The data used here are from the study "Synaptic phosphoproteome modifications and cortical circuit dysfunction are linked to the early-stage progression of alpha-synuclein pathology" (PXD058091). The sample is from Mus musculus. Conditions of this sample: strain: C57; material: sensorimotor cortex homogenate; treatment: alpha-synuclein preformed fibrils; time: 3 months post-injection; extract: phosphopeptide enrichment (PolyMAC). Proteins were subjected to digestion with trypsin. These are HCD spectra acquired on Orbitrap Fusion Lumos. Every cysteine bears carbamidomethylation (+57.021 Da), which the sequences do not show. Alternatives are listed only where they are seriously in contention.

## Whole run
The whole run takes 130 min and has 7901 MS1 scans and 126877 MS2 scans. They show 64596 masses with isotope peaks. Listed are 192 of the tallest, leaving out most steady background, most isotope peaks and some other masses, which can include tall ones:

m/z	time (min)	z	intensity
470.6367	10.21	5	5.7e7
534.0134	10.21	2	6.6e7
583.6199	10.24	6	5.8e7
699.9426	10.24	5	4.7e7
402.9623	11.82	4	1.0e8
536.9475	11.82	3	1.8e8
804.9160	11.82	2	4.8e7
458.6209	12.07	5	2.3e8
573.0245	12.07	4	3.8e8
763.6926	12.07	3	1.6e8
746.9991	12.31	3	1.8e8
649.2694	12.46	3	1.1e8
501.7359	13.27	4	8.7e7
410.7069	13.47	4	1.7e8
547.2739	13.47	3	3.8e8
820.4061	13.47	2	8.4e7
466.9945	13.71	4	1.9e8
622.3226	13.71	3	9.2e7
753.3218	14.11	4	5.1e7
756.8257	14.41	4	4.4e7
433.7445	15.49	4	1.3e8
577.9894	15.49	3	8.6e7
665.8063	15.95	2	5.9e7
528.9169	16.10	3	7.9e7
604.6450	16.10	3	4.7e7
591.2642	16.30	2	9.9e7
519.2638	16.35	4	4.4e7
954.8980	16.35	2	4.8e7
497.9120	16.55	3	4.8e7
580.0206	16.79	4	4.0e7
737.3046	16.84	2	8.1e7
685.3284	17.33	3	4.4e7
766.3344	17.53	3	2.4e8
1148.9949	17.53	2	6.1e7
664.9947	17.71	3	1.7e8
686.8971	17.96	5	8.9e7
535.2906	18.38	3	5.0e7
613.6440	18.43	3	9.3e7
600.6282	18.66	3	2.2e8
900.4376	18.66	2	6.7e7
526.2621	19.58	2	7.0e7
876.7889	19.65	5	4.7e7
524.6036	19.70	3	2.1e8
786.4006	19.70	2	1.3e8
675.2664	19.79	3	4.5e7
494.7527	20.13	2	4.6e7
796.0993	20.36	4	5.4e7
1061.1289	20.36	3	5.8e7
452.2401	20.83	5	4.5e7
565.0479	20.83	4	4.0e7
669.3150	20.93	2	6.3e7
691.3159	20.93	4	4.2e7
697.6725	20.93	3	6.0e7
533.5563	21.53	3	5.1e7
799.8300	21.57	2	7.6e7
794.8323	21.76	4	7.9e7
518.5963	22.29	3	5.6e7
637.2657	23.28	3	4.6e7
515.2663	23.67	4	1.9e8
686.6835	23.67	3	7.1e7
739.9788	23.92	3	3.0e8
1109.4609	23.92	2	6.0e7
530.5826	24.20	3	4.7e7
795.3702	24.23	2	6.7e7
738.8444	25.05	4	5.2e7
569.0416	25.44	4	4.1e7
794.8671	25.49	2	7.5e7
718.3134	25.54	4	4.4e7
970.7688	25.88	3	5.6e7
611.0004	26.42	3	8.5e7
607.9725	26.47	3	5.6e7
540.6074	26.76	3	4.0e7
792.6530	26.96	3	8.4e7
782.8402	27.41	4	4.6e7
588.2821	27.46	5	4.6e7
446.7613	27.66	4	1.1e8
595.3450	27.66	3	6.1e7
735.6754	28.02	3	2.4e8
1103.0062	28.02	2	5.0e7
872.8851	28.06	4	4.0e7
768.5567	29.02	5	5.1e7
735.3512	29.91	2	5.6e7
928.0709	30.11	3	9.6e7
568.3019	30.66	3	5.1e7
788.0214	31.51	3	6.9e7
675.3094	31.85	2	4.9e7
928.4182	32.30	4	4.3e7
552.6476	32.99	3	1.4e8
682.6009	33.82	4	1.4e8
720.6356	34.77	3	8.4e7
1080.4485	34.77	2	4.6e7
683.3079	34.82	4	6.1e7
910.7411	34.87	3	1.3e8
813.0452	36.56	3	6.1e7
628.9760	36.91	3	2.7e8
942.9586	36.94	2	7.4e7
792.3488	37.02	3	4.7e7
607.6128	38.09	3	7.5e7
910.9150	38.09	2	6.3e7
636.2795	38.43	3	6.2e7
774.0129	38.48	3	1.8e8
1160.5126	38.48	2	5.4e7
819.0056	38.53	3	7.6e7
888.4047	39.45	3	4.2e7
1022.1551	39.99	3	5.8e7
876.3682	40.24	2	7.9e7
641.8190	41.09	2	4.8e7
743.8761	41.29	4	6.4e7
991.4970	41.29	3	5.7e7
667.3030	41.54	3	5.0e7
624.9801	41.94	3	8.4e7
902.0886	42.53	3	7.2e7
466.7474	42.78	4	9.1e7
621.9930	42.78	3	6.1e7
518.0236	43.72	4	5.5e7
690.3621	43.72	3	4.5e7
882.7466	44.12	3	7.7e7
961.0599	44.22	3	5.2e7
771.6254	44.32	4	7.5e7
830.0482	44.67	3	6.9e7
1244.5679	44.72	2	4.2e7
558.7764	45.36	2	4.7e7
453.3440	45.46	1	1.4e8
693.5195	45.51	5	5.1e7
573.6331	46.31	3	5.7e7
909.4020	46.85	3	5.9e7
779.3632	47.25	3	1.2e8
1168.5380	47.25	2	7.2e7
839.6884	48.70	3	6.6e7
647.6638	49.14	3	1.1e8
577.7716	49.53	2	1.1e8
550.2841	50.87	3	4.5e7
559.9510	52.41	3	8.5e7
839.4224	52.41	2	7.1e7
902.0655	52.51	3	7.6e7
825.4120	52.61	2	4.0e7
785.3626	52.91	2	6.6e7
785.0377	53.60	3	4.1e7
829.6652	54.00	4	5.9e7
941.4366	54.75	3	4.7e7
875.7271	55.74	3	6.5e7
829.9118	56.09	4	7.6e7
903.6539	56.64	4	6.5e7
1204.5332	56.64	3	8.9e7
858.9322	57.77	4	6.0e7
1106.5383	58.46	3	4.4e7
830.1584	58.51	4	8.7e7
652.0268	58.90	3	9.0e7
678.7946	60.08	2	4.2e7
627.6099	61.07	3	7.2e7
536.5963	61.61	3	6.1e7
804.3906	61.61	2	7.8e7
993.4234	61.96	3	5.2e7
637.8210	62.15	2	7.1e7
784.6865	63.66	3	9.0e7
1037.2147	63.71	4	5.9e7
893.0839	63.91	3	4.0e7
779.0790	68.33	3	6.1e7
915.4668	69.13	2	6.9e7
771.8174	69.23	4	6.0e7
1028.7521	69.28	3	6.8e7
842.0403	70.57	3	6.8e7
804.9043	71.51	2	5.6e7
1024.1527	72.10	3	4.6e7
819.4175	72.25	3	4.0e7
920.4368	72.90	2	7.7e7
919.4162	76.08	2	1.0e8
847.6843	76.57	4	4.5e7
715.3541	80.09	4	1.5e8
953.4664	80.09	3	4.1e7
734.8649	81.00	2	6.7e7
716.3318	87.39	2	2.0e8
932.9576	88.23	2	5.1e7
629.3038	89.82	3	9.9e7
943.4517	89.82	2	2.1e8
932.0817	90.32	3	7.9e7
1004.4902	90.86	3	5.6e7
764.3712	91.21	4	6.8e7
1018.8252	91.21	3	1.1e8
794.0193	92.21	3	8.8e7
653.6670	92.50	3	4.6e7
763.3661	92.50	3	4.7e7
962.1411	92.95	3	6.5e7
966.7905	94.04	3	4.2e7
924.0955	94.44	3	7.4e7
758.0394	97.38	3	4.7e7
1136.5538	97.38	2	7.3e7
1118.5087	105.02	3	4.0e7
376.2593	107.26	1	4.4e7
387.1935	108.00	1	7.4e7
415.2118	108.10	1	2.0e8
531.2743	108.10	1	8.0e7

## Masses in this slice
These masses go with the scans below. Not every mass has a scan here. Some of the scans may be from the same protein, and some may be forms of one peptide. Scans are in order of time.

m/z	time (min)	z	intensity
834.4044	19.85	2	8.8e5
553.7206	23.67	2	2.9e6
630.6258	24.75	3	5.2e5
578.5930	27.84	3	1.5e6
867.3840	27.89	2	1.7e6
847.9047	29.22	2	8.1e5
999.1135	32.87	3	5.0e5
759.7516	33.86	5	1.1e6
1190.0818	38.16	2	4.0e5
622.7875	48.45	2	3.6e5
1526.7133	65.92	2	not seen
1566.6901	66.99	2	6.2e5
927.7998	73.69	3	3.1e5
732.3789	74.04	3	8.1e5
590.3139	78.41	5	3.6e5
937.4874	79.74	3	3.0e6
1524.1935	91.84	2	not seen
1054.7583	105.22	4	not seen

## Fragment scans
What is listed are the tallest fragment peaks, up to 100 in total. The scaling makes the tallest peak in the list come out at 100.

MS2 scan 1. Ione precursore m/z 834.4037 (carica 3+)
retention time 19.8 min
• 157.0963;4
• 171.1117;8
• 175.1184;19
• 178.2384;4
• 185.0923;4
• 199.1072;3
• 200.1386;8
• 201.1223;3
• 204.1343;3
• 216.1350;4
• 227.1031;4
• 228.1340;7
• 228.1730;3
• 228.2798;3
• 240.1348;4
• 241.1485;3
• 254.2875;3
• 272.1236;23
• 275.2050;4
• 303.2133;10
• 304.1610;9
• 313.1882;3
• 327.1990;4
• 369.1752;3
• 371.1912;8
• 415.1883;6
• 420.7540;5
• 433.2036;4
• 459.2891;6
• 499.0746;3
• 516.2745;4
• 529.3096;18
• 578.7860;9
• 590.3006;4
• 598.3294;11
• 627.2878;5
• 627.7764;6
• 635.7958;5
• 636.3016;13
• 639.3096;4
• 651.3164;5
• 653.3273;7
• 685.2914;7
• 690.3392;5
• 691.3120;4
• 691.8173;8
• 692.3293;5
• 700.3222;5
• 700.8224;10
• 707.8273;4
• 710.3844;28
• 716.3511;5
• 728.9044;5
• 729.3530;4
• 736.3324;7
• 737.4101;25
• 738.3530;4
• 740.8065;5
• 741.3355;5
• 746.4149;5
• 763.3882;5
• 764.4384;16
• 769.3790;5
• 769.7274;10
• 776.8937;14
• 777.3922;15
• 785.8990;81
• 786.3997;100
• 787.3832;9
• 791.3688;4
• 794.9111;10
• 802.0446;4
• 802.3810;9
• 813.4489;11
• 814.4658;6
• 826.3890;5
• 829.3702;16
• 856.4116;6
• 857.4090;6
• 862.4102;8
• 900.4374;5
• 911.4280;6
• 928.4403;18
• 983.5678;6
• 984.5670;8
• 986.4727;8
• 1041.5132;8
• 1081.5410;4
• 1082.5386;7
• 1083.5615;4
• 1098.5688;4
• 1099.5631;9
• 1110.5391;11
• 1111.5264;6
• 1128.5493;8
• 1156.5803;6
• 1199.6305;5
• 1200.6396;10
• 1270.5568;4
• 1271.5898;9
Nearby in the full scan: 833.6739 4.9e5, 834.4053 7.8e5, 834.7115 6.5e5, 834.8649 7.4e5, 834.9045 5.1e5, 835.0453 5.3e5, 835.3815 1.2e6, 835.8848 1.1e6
ID: SIS[Phospho]VPAPPT[Phospho]LPMADTYAVVQKR (long shot); alternatively SIS[Phospho]VPAPPTLPMADTY[Phospho]AVVQKR (long shot); alternatively S[Phospho]ISVPAPPT[Phospho]LPMADTYAVVQKR (long shot); alternatively SISVPAPPTLPMADT[Phospho]Y[Phospho]AVVQKR (long shot)
Source protein: Tyrosine-protein phosphatase non-receptor type 18 (Ptpn18, Q61152), if the peptide is right
Fragment ions for the first candidate:
175.1184 → y1
303.2133 → y2
201.1223 → b2

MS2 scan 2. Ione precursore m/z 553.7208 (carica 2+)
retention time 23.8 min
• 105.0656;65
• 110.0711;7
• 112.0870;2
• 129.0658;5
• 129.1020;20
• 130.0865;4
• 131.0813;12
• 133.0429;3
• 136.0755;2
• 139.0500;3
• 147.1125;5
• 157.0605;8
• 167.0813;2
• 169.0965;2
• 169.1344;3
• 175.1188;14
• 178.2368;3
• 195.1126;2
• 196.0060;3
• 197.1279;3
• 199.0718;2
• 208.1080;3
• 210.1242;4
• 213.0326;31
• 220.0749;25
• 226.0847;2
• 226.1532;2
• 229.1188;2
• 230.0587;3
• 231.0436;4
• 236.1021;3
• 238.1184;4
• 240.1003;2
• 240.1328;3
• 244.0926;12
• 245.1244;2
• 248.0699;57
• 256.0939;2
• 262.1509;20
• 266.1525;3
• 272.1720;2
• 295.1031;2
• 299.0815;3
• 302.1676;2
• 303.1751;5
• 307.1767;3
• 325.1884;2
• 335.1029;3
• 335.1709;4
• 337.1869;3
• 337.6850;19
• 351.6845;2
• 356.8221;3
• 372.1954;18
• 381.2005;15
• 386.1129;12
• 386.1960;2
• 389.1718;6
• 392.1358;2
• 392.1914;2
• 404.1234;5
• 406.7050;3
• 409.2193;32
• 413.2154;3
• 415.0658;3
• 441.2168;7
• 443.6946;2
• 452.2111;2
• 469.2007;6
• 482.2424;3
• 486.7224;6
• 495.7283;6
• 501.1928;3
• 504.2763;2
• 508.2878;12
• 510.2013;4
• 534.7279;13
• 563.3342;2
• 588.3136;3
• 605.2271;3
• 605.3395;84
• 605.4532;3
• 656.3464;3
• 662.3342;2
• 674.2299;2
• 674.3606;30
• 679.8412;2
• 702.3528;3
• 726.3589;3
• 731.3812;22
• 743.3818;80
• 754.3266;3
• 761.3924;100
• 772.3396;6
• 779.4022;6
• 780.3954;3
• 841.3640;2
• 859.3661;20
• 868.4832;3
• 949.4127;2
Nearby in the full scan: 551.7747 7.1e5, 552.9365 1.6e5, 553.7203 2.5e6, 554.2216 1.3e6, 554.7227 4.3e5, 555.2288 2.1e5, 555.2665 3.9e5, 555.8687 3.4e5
ID: SCSS[Phospho]PVFSR (near certain)
Source protein: Copine-6 (Cpne6, Q9Z140)
Fragment ions:
175.1188 → y1
262.1509 → y2
409.2193 → y3
508.2878 → y4
605.3395 → y5
303.1751 → y5++
772.3396 → y6
859.3661 → y7
510.2013 → y8++
248.0699 → b2
335.1029 → b3
245.1244 → y2-NH3
392.1914 → y3-NH3
588.3136 → y5-NH3
674.3606 → y6-H3PO4
754.3266 → y6-H2O
337.6850 → y6-H3PO4++
761.3924 → y7-H3PO4
841.3640 → y7-H2O
381.2005 → y7-H3PO4++
230.0587 → b2-H2O
404.1234 → b4-H3PO4
220.0749 → a2
169.1344 → PV-CO internal
197.1279 → PV internal
415.0658 → CSS[Phospho] internal
112.0870 → immonium R-NH3
133.0429 → immonium C(cam)

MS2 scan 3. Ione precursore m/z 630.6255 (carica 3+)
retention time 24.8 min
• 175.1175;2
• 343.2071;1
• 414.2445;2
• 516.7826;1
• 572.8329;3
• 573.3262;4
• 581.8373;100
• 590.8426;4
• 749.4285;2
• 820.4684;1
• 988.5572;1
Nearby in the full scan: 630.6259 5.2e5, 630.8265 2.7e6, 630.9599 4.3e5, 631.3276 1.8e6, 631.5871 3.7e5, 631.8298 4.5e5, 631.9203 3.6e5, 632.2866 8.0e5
ID: STVEDFEANTS[Phospho]PTKKR (long shot); alternatively S[Phospho]TVEDFEANTSPTKKR (long shot); alternatively STVEDFEANTSPT[Phospho]KKR (long shot)
Source protein: Protein FAM171B (Fam171b, Q14CH0), if the peptide is right
Fragment ions for the first candidate:
175.1175 → y1

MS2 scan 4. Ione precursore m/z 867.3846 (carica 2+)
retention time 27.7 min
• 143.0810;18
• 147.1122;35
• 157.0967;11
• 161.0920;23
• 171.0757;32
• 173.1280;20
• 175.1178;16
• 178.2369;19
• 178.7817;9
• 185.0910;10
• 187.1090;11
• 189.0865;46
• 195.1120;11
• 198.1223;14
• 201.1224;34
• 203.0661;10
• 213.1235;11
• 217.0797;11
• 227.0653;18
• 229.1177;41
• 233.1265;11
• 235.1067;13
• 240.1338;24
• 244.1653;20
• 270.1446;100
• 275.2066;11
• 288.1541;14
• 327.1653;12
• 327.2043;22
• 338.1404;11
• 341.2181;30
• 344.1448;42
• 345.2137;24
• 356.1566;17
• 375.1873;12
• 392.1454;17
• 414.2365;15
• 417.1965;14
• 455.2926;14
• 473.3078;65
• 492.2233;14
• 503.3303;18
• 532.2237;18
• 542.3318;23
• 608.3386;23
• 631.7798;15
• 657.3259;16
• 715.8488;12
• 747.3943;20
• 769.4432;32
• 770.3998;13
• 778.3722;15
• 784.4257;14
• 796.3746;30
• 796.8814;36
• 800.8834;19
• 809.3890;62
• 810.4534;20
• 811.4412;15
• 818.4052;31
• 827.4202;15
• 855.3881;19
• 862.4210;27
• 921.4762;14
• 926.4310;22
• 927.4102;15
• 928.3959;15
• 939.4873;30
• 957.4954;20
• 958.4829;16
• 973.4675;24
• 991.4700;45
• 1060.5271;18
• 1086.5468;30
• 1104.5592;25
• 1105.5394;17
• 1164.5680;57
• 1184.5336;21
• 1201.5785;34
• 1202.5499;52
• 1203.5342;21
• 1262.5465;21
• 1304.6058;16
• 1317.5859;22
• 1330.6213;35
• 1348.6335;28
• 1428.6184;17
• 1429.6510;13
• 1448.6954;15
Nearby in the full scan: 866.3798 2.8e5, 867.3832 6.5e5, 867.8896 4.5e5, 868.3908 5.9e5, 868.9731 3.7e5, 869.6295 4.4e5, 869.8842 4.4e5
ID: STVEDFEANTS[Phospho]PTKK (near certain)
Source protein: Protein FAM171B (Fam171b, Q14CH0)
Fragment ions:
147.1122 → y1
275.2066 → y2
473.3078 → y4
855.3881 → y7
926.4310 → y8
1202.5499 → y10
189.0865 → b2
288.1541 → b3
417.1965 → b4
532.2237 → b5
455.2926 → y4-H2O
542.3318 → y5-H3PO4
957.4954 → y9-H3PO4
1104.5592 → y10-H3PO4
1184.5336 → y10-H2O
1348.6335 → y12-H3PO4
171.0757 → b2-H2O
270.1446 → b3-H2O
161.0920 → a2
327.2043 → PTK internal
344.1448 → VED internal
392.1454 → EDF internal

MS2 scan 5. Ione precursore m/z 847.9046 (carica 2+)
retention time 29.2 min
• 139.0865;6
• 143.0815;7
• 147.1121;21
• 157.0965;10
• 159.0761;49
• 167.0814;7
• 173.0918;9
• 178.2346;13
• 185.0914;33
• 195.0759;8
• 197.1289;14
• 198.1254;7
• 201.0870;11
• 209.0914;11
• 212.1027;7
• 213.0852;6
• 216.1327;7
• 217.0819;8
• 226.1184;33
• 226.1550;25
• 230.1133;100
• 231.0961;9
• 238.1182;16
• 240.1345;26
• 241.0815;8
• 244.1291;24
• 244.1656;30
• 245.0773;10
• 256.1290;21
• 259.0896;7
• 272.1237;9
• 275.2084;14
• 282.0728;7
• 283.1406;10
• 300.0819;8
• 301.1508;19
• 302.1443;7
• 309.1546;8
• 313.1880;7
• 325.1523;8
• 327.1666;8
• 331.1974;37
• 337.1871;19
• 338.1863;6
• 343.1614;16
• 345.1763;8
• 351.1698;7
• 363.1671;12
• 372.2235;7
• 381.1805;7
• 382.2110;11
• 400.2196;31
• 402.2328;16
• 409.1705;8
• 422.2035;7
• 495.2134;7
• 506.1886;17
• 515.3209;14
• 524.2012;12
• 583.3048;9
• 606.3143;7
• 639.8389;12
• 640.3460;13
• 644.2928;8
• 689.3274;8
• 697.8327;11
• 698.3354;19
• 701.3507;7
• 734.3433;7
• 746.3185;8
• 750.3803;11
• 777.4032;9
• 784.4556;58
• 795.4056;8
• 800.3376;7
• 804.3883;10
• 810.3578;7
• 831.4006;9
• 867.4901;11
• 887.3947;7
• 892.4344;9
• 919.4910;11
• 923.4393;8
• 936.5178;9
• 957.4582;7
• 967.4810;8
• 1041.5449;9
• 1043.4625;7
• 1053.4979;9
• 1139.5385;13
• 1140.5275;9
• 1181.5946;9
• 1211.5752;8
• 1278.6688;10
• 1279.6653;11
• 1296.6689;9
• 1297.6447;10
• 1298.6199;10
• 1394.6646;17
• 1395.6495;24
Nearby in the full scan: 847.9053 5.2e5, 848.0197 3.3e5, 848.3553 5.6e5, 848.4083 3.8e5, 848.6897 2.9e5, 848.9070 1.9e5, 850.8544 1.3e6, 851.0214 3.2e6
ID: SAAAPSASST[Phospho]PTAIASPK (likely); alternatively SAAAPSAS[Phospho]STPTAIASPK (long shot); alternatively SAAAPSASS[Phospho]TPTAIASPK (long shot)
Source protein: Gamma-aminobutyric acid receptor subunit alpha-3 (Gabra3, P26049)
Fragment ions for the first candidate:
147.1121 → y1
244.1656 → y2
331.1974 → y3
402.2328 → y4
515.3209 → y5
784.4556 → y8
1139.5385 → y11
1394.6646 → y14
697.8327 → y14++
804.3883 → y17++
159.0761 → b2
230.1133 → b3
301.1508 → b4
226.1550 → y2-H2O
313.1880 → y3-H2O
867.4901 → y9-H3PO4
1296.6689 → y14-H3PO4
212.1027 → b3-H2O
283.1406 → b4-H2O
238.1182 → APS-H2O internal
240.1345 → AAP internal
256.1290 → APS internal
327.1666 → AAPS internal
343.1614 → PSAS internal
698.3354 → y14++ 13C

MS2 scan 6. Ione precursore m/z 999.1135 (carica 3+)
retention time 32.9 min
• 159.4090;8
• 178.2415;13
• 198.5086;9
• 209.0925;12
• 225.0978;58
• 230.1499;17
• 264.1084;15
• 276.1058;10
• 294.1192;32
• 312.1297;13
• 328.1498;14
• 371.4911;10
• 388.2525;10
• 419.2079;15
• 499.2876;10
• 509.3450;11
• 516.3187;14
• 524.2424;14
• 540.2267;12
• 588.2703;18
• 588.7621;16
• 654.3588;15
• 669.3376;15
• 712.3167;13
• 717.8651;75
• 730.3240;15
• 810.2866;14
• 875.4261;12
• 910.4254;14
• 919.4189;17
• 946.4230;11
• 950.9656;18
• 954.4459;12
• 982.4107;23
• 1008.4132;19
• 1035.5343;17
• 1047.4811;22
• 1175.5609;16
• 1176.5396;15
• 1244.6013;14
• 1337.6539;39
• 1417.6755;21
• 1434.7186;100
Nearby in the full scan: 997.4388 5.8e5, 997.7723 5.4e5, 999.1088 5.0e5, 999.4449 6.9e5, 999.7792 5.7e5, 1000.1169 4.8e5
ID: SHSPTHT[Phospho]PT[Phospho]PETKPPTEDELHQQIK (long shot); alternatively SHSPT[Phospho]HTPT[Phospho]PETKPPTEDELHQQIK (long shot); alternatively SHS[Phospho]PTHTPT[Phospho]PETKPPTEDELHQQIK (long shot); alternatively SHSPTHT[Phospho]PTPET[Phospho]KPPTEDELHQQIK (long shot)
Source protein: Regulator of G-protein signaling 7 (Rgs7, O54829), if the peptide is right
Fragment ions for the first candidate:
388.2525 → y3
516.3187 → y4
1337.6539 → y11
669.3376 → y11++
1434.7186 → y12
717.8651 → y12++
225.0978 → b2
312.1297 → b3
499.2876 → y4-NH3
1035.5343 → y18-H3PO4++
294.1192 → b3-H2O
730.3240 → b7-H3PO4
810.2866 → b7-H2O
230.1499 → TK internal
328.1498 → PET internal
540.2267 → PPTED internal

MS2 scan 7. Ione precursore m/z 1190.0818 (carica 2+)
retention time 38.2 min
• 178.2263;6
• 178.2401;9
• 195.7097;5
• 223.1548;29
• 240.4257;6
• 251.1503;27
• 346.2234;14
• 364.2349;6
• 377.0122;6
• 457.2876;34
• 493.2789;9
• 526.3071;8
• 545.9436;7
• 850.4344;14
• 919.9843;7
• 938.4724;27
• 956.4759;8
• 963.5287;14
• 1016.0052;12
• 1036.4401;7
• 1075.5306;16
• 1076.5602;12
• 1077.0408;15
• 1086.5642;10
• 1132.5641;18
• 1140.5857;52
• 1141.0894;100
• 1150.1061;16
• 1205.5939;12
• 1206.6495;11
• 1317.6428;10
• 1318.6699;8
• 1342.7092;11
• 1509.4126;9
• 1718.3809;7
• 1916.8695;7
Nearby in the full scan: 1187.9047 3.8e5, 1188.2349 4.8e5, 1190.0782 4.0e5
ID: HILEGGSGVIIEHPGEES[Phospho]PGRK picked at isotope +1 (very likely)
Source protein: Protein FAM171B (Fam171b, Q14CH0)
Fragment ions:
457.2876 → y4
1036.4401 → y9
251.1503 → b2
364.2349 → b3
493.2789 → b4
850.4344 → b9
963.5287 → b10
1342.7092 → b13
526.3071 → y5-H3PO4
938.4724 → y9-H3PO4
1075.5306 → y10-H3PO4
1317.6428 → y12-H3PO4
346.2234 → b3-H2O
223.1548 → a2
1140.5857 → precursor-H3PO4++
1141.0894 → precursor-H3PO4++ 13C

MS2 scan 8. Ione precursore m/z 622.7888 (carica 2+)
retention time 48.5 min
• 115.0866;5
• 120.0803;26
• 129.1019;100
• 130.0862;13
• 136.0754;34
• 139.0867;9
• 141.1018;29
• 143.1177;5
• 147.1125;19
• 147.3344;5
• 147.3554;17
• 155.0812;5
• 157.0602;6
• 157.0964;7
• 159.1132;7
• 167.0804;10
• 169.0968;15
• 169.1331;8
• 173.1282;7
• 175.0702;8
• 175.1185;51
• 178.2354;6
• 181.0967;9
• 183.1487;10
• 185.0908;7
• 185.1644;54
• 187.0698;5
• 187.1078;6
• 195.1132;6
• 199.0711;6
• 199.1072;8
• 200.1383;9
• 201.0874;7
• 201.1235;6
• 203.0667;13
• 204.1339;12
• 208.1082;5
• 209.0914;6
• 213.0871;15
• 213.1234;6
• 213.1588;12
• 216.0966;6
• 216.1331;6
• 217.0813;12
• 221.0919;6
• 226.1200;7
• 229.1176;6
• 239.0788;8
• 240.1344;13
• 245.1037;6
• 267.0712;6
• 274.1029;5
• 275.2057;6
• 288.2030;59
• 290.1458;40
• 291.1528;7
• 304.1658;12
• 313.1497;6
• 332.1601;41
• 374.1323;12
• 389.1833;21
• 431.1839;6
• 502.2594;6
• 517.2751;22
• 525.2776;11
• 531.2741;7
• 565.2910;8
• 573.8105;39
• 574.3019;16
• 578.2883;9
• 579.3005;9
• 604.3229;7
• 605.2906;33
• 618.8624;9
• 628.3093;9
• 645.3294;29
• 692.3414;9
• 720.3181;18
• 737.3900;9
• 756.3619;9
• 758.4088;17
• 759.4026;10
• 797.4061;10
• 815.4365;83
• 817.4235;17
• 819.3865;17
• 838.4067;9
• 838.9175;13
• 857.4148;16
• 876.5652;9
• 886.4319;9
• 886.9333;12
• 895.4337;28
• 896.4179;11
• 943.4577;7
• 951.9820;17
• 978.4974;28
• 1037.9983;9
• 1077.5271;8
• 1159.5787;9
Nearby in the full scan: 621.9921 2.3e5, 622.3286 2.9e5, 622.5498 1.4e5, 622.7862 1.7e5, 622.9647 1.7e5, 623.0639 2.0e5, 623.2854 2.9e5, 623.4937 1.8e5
ID: S[Phospho]VYGLQNDIR (near certain)
Source protein: Regulator of G-protein signaling 7 (Rgs7, O54829)
Fragment ions:
175.1185 → y1
288.2030 → y2
517.2751 → y4
645.3294 → y5
758.4088 → y6
815.4365 → y7
978.4974 → y8
267.0712 → b2
628.3093 → y5-NH3
169.0968 → b2-H3PO4
332.1601 → b3-H3PO4
389.1833 → b4-H3PO4
502.2594 → b5-H3PO4
239.0788 → a2
136.0754 → immonium Y

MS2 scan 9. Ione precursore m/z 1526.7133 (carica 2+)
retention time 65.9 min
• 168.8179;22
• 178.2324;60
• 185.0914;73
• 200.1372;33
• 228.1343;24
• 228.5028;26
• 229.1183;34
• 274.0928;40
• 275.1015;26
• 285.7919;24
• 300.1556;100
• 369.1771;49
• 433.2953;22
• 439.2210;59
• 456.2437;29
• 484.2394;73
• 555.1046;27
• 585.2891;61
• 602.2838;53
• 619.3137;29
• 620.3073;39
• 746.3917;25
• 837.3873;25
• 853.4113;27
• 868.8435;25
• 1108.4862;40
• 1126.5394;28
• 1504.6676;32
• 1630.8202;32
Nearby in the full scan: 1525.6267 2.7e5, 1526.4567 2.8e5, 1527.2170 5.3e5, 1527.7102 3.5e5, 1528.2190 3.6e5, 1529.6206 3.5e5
ID: QVVEYYASQGISPGAPRPST[Phospho]PAMTPSPSP (toss-up); alternatively QVVEYYASQGIS[Phospho]PGAPRPSTPAMTPSPSP (long shot); alternatively QVVEYYASQGISPGAPRPS[Phospho]TPAMTPSPSP (long shot)
Source protein: Copine-6 (Cpne6, Q9Z140)
Fragment ions for the first candidate:
300.1556 → y3
484.2394 → y5
585.2891 → y6
228.1343 → b2
456.2437 → b4
619.3137 → b5
853.4113 → b7
185.0914 → y2-H2O
369.1771 → y4-H2O
439.2210 → b4-NH3
602.2838 → b5-NH3
1108.4862 → b10-NH3
200.1372 → a2
229.1183 → VE internal

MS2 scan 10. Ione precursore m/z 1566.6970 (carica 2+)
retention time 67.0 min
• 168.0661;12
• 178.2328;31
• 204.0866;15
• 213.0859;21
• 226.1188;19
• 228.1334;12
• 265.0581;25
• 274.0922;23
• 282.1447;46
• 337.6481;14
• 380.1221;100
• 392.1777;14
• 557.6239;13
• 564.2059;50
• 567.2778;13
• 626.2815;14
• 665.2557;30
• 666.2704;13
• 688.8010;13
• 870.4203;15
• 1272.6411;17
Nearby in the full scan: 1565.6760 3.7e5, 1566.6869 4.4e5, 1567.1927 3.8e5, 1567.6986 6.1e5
ID: QVVEYY[Phospho]ASQGISPGAPRPSTPAMTPSPS[Phospho]P (long shot); alternatively QVVEY[Phospho]YASQGISPGAPRPSTPAMTPSPS[Phospho]P (long shot); alternatively QVVEYYASQGIS[Phospho]PGAPRPSTPAMTPSPS[Phospho]P (long shot); alternatively QVVEYYASQGISPGAPRPST[Phospho]PAMTPSPS[Phospho]P (long shot)
Source protein: Copine-6 (Cpne6, Q9Z140), if the peptide is right
Fragment ions for the first candidate:
380.1221 → y3
564.2059 → y5
665.2557 → y6
228.1334 → b2
265.0581 → y2-H2O
282.1447 → y3-H3PO4
567.2778 → y6-H3PO4
226.1188 → PGA internal

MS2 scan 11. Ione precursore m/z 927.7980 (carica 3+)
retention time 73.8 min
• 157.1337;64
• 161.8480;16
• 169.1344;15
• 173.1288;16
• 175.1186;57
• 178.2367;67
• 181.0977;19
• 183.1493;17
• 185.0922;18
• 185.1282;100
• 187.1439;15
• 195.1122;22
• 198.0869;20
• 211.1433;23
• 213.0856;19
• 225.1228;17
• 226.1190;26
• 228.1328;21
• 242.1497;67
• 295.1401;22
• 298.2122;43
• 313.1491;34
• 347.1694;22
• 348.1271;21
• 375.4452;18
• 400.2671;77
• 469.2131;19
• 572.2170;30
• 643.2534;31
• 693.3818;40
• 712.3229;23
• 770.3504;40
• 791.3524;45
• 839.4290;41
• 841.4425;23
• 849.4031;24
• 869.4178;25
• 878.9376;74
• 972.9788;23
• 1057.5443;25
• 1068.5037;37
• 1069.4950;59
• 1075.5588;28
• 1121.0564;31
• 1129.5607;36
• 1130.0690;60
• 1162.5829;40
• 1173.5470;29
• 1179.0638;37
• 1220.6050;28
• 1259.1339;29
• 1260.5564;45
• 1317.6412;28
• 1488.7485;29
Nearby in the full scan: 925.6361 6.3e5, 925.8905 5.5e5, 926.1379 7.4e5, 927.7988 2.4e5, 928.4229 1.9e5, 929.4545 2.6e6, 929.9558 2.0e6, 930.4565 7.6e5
ID: ALIQPSQCSPLVNISGPLDHSS[Phospho]PKR (likely); alternatively ALIQPSQCSPLVNISGPLDHS[Phospho]SPKR (long shot)
Source protein: Voltage-gated inwardly rectifying potassium channel KCNH7 (Kcnh7, Q9ER47)
Fragment ions for the first candidate:
175.1186 → y1
400.2671 → y3
791.3524 → y6
1173.5470 → y10
1260.5564 → y11
185.1282 → b2
298.2122 → b3
693.3818 → y6-H3PO4
1075.5588 → y10-H3PO4
1162.5829 → y11-H3PO4
1129.5607 → y21-H3PO4++
157.1337 → a2
295.1401 → QPS-H2O internal
313.1491 → QPS internal
1130.0690 → y21-H3PO4++ 13C

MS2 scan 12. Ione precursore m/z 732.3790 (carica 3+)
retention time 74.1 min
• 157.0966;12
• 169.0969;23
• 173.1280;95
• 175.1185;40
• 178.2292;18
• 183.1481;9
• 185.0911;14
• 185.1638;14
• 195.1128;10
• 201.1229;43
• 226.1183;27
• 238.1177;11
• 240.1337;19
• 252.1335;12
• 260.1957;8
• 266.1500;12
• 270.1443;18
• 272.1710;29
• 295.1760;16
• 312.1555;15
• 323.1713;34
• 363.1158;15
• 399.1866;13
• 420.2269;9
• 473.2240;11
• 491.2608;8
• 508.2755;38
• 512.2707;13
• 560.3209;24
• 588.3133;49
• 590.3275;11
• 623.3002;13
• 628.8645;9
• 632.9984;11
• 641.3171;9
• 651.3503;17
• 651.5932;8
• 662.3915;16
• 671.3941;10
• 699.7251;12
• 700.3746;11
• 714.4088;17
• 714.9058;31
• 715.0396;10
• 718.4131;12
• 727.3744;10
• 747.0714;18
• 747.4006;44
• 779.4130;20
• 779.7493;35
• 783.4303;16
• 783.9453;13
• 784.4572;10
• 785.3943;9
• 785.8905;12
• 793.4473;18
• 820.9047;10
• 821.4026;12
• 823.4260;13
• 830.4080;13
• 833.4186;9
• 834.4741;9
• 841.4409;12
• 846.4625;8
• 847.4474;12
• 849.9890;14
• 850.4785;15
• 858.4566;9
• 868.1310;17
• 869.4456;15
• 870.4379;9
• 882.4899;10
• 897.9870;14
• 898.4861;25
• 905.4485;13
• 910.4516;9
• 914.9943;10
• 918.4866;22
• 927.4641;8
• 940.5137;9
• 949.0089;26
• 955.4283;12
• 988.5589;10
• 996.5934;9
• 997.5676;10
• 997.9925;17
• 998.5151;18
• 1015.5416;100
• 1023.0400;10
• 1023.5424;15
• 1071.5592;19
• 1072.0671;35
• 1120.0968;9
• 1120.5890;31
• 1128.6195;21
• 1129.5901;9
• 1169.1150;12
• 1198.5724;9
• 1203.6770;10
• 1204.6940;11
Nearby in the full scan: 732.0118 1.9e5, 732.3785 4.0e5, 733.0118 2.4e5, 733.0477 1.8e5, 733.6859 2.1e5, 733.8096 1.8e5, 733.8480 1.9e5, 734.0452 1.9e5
ID: SLS[Phospho]ELESLKLPAESNEKIK (very likely)
Source protein: Oxysterol-binding protein 1 (Osbp, Q3B7Z2)
Fragment ions:
260.1957 → y2
718.4131 → y6
847.4474 → y7
918.4866 → y8
1015.5416 → y9
508.2755 → y9++
1128.6195 → y10
628.8645 → y11++
793.4473 → y14++
849.9890 → y15++
997.9925 → y17++
201.1229 → b2
998.5151 → y9-NH3
949.0089 → y17-H3PO4++
270.1443 → b3-H3PO4
399.1866 → b4-H3PO4
512.2707 → b5-H3PO4
641.3171 → b6-H3PO4
841.4409 → b8-H3PO4
590.3275 → b11-H3PO4++
173.1280 → a2
699.7251 → precursor-H3PO4+++

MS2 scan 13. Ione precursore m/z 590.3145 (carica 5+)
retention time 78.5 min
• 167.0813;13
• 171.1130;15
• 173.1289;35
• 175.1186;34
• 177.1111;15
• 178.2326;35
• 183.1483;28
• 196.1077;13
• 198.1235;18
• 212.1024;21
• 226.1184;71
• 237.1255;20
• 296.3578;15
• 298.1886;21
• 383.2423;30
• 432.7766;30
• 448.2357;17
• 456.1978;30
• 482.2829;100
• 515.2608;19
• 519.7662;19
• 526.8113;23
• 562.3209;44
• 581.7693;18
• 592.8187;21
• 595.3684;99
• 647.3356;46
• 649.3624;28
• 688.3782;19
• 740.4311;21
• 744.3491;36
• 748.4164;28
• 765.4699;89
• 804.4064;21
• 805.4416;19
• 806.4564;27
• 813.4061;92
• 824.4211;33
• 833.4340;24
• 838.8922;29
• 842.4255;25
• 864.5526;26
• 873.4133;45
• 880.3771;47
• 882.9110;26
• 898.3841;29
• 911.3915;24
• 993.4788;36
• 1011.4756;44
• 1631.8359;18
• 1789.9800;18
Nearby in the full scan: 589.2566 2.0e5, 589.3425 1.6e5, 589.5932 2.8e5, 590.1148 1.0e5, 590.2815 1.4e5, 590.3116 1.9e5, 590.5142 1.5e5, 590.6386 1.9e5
ID: TYLHPIRHPS[Phospho]LPDSSLSTVGILGLHR picked at isotope +1 (very likely)
Source protein: Voltage-gated inwardly rectifying potassium channel KCNH7 (Kcnh7, Q9ER47)
Fragment ions:
175.1186 → y1
482.2829 → y4
595.3684 → y5
298.1886 → y5++
765.4699 → y7
383.2423 → y7++
864.5526 → y8
432.7766 → y8++
526.8113 → y10++
515.2608 → b4
592.8187 → b10-H3PO4++
649.3624 → b11-H3PO4++
838.8922 → b14-H2O++
842.4255 → b15-H3PO4++
882.9110 → b15-NH3++
237.1255 → a2

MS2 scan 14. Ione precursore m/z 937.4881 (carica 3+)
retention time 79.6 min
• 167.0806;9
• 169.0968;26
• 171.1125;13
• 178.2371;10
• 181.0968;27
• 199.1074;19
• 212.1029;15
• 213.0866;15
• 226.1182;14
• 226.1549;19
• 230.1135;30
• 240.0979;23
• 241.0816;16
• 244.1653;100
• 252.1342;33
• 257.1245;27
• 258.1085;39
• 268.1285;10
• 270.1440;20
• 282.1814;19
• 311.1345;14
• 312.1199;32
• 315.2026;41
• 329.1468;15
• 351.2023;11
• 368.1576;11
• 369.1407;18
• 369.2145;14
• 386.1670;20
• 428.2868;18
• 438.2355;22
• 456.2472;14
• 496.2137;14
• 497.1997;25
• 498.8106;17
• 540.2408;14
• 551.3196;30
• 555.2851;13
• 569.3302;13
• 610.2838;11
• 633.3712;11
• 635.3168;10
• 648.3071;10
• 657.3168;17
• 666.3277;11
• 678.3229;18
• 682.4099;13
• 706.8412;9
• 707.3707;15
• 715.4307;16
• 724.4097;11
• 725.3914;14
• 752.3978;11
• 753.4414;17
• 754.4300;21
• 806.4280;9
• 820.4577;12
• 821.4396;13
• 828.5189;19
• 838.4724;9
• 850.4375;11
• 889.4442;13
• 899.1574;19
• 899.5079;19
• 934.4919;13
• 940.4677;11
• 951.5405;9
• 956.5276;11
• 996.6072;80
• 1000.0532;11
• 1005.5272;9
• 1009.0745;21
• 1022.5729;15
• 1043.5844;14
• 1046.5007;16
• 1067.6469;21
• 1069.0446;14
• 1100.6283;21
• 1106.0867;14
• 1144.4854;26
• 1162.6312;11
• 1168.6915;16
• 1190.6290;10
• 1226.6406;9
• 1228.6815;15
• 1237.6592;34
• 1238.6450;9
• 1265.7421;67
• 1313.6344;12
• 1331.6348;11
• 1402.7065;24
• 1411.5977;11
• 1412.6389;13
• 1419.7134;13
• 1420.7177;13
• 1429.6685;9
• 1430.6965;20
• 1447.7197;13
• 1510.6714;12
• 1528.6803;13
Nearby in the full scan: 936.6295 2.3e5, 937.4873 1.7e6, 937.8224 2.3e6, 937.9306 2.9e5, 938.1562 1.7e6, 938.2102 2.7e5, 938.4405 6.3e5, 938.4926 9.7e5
ID: QEAGQIS[Phospho]PNRPTSVPTAPALSSIIAPK (very likely)
Source protein: TOM1-like protein 1 (Tom1l1, Q923U0)
Fragment ions:
244.1653 → y2
315.2026 → y3
428.2868 → y4
715.4307 → y7
828.5189 → y8
996.6072 → y10
498.8106 → y10++
1067.6469 → y11
1168.6915 → y12
1265.7421 → y13
633.3712 → y13++
1009.0745 → y20++
258.1085 → b2
329.1468 → b3
386.1670 → b4
226.1549 → y2-H2O
951.5405 → y19-H2O++
1043.5844 → y21-H3PO4++
240.0979 → b2-H2O
241.0816 → b2-NH3
311.1345 → b3-H2O
312.1199 → b3-NH3
368.1576 → b4-H2O
369.1407 → b4-NH3
496.2137 → b5-H2O
497.1997 → b5-NH3
610.2838 → b6-NH3
1144.4854 → b10-NH3
1447.7197 → b14-H3PO4
1528.6803 → b14-NH3
230.1135 → a2
169.0968 → AP internal
171.1125 → PT-CO internal
181.0968 → PT-H2O internal
199.1074 → PT internal
212.1029 → PN internal
252.1342 → PTA-H2O internal
257.1245 → AGQ internal
270.1440 → PTA internal
282.1814 → PAL internal
369.2145 → VPTA internal
438.2355 → PTAPA internal
456.2472 → PALSS internal
551.3196 → PTAPAL internal
569.3302 → PALSSI internal

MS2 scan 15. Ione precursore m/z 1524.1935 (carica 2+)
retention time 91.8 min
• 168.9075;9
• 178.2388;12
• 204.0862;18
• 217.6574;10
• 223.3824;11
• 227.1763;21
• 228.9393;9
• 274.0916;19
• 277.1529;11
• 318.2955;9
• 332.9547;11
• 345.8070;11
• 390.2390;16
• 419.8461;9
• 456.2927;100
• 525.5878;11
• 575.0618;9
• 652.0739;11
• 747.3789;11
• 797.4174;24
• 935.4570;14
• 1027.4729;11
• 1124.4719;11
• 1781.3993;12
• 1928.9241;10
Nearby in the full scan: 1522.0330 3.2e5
ID: ILYLEDLDLSSSESGTTVCS[Phospho]PEDPALR (toss-up)
Source protein: Protein FAM171B (Fam171b, Q14CH0), if the peptide is right
Fragment ions:
456.2927 → y4
797.4174 → y7
227.1763 → b2
390.2390 → b3
277.1529 → LY internal

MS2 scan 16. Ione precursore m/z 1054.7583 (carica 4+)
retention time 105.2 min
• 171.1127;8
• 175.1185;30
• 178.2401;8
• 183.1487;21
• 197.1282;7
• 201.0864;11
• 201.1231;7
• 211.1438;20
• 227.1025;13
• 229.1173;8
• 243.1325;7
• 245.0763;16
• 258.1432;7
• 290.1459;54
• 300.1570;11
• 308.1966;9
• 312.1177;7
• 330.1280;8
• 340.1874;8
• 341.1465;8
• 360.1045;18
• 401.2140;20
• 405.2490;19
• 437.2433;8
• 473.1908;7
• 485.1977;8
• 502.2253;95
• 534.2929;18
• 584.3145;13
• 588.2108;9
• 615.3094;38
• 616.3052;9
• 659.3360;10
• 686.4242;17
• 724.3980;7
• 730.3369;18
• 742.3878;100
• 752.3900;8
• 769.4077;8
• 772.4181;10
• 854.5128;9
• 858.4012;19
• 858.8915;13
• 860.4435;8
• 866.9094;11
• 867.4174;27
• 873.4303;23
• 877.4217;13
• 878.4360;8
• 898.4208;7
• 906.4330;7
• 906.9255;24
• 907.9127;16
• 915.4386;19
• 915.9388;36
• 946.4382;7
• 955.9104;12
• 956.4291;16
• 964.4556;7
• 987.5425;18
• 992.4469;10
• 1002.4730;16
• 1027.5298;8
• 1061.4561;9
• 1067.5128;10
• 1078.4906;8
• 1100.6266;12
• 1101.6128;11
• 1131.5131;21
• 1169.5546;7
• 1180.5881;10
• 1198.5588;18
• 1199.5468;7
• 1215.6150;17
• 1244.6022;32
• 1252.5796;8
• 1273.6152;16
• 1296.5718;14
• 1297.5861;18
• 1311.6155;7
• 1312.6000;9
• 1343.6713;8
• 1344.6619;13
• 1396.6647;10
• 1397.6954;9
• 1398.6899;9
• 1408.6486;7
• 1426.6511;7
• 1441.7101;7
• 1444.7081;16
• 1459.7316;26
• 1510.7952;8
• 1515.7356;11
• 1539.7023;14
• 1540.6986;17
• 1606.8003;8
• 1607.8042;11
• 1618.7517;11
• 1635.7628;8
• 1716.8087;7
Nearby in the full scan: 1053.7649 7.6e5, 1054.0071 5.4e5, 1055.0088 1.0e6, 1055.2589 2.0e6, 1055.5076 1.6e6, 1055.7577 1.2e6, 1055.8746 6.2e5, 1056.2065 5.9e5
ID: IPPPPLASVDLDEDFLFT[Phospho]EPLPPPLEFANSFDIPDDR (near certain)
Source protein: SH3 and multiple ankyrin repeat domains protein 2 (Shank2, Q80Z38)
Fragment ions:
175.1185 → y1
290.1459 → y2
502.2253 → y4
615.3094 → y5
730.3369 → y6
1635.7628 → y14
866.9094 → y15++
915.4386 → y16++
211.1438 → b2
308.1966 → b3
405.2490 → b4
686.4242 → b7
987.5425 → b10
1100.6266 → b11
1459.7316 → b14
1606.8003 → b15
485.1977 → y4-NH3
1061.4561 → y9-NH3
1131.5131 → y10-H2O
1618.7517 → y14-NH3
858.4012 → y15-NH3++
906.4330 → y16-H2O++
906.9255 → y16-NH3++
1716.8087 → y30-H3PO4++
854.5128 → b9-H2O
1441.7101 → b14-H2O
183.1487 → a2
201.1231 → DL-CO internal
227.1025 → EP internal
229.1173 → DL internal
243.1325 → LE internal
245.0763 → DE internal
258.1432 → ASV internal
340.1874 → EPL internal
360.1045 → DED internal
473.1908 → DLDE internal
534.2929 → PPPLE internal
915.9388 → y16++ 13C
1607.8042 → b15 13C

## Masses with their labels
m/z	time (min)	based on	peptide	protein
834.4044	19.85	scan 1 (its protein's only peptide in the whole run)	SIS[Phospho]VPAPPT[Phospho]LPMADTYAVVQKR (only a guess)	Ptpn18, if the peptide is right (rests on one peptide)
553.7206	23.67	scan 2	SCSS[Phospho]PVFSR	Cpne6
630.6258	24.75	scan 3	STVEDFEANTS[Phospho]PTKKR (only a guess)	Fam171b, if the peptide is right
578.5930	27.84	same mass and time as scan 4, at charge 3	STVEDFEANTS[Phospho]PTKK	Fam171b
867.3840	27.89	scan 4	STVEDFEANTS[Phospho]PTKK	Fam171b
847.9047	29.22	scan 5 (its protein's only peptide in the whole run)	SAAAPSASST[Phospho]PTAIASPK (site uncertain)	Gabra3 (rests on one peptide)
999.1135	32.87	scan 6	SHSPTHT[Phospho]PT[Phospho]PETKPPTEDELHQQIK (only a guess)	Rgs7, if the peptide is right
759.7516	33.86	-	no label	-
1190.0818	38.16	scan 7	HILEGGSGVIIEHPGEES[Phospho]PGRK picked at isotope +1	Fam171b
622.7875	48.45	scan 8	S[Phospho]VYGLQNDIR	Rgs7
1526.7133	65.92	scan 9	QVVEYYASQGISPGAPRPST[Phospho]PAMTPSPSP (site uncertain)	Cpne6
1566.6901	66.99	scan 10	QVVEYY[Phospho]ASQGISPGAPRPSTPAMTPSPS[Phospho]P (only a guess)	Cpne6, if the peptide is right
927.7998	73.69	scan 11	ALIQPSQCSPLVNISGPLDHSS[Phospho]PKR (site uncertain)	Kcnh7
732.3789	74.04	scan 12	SLS[Phospho]ELESLKLPAESNEKIK	Osbp
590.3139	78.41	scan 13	TYLHPIRHPS[Phospho]LPDSSLSTVGILGLHR picked at isotope +1	Kcnh7
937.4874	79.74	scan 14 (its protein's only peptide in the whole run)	QEAGQIS[Phospho]PNRPTSVPTAPALSSIIAPK	Tom1l1 (rests on one peptide)
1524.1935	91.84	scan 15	ILYLEDLDLSSSESGTTVCS[Phospho]PEDPALR (only a guess)	Fam171b, if the peptide is right
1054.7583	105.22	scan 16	IPPPPLASVDLDEDFLFT[Phospho]EPLPPPLEFANSFDIPDDR	Shank2

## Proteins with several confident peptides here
- Scans 2 and 9: 2 peptides of Copine-6 (Cpne6, Q9Z140). These scans cover residues 65-73 and 529-557 of its 557 residues. Scan 10 may belong here too.
- Scans 4 and 7: 2 peptides of Protein FAM171B (Fam171b, Q14CH0). These scans cover residues 760-796 of its 825 residues. Scans 3 and 15 may belong here too.
- Scans 11 and 13: 2 peptides of Voltage-gated inwardly rectifying potassium channel KCNH7 (Kcnh7, Q9ER47). These scans cover residues 218-242 and 1160-1185 of its 1195 residues.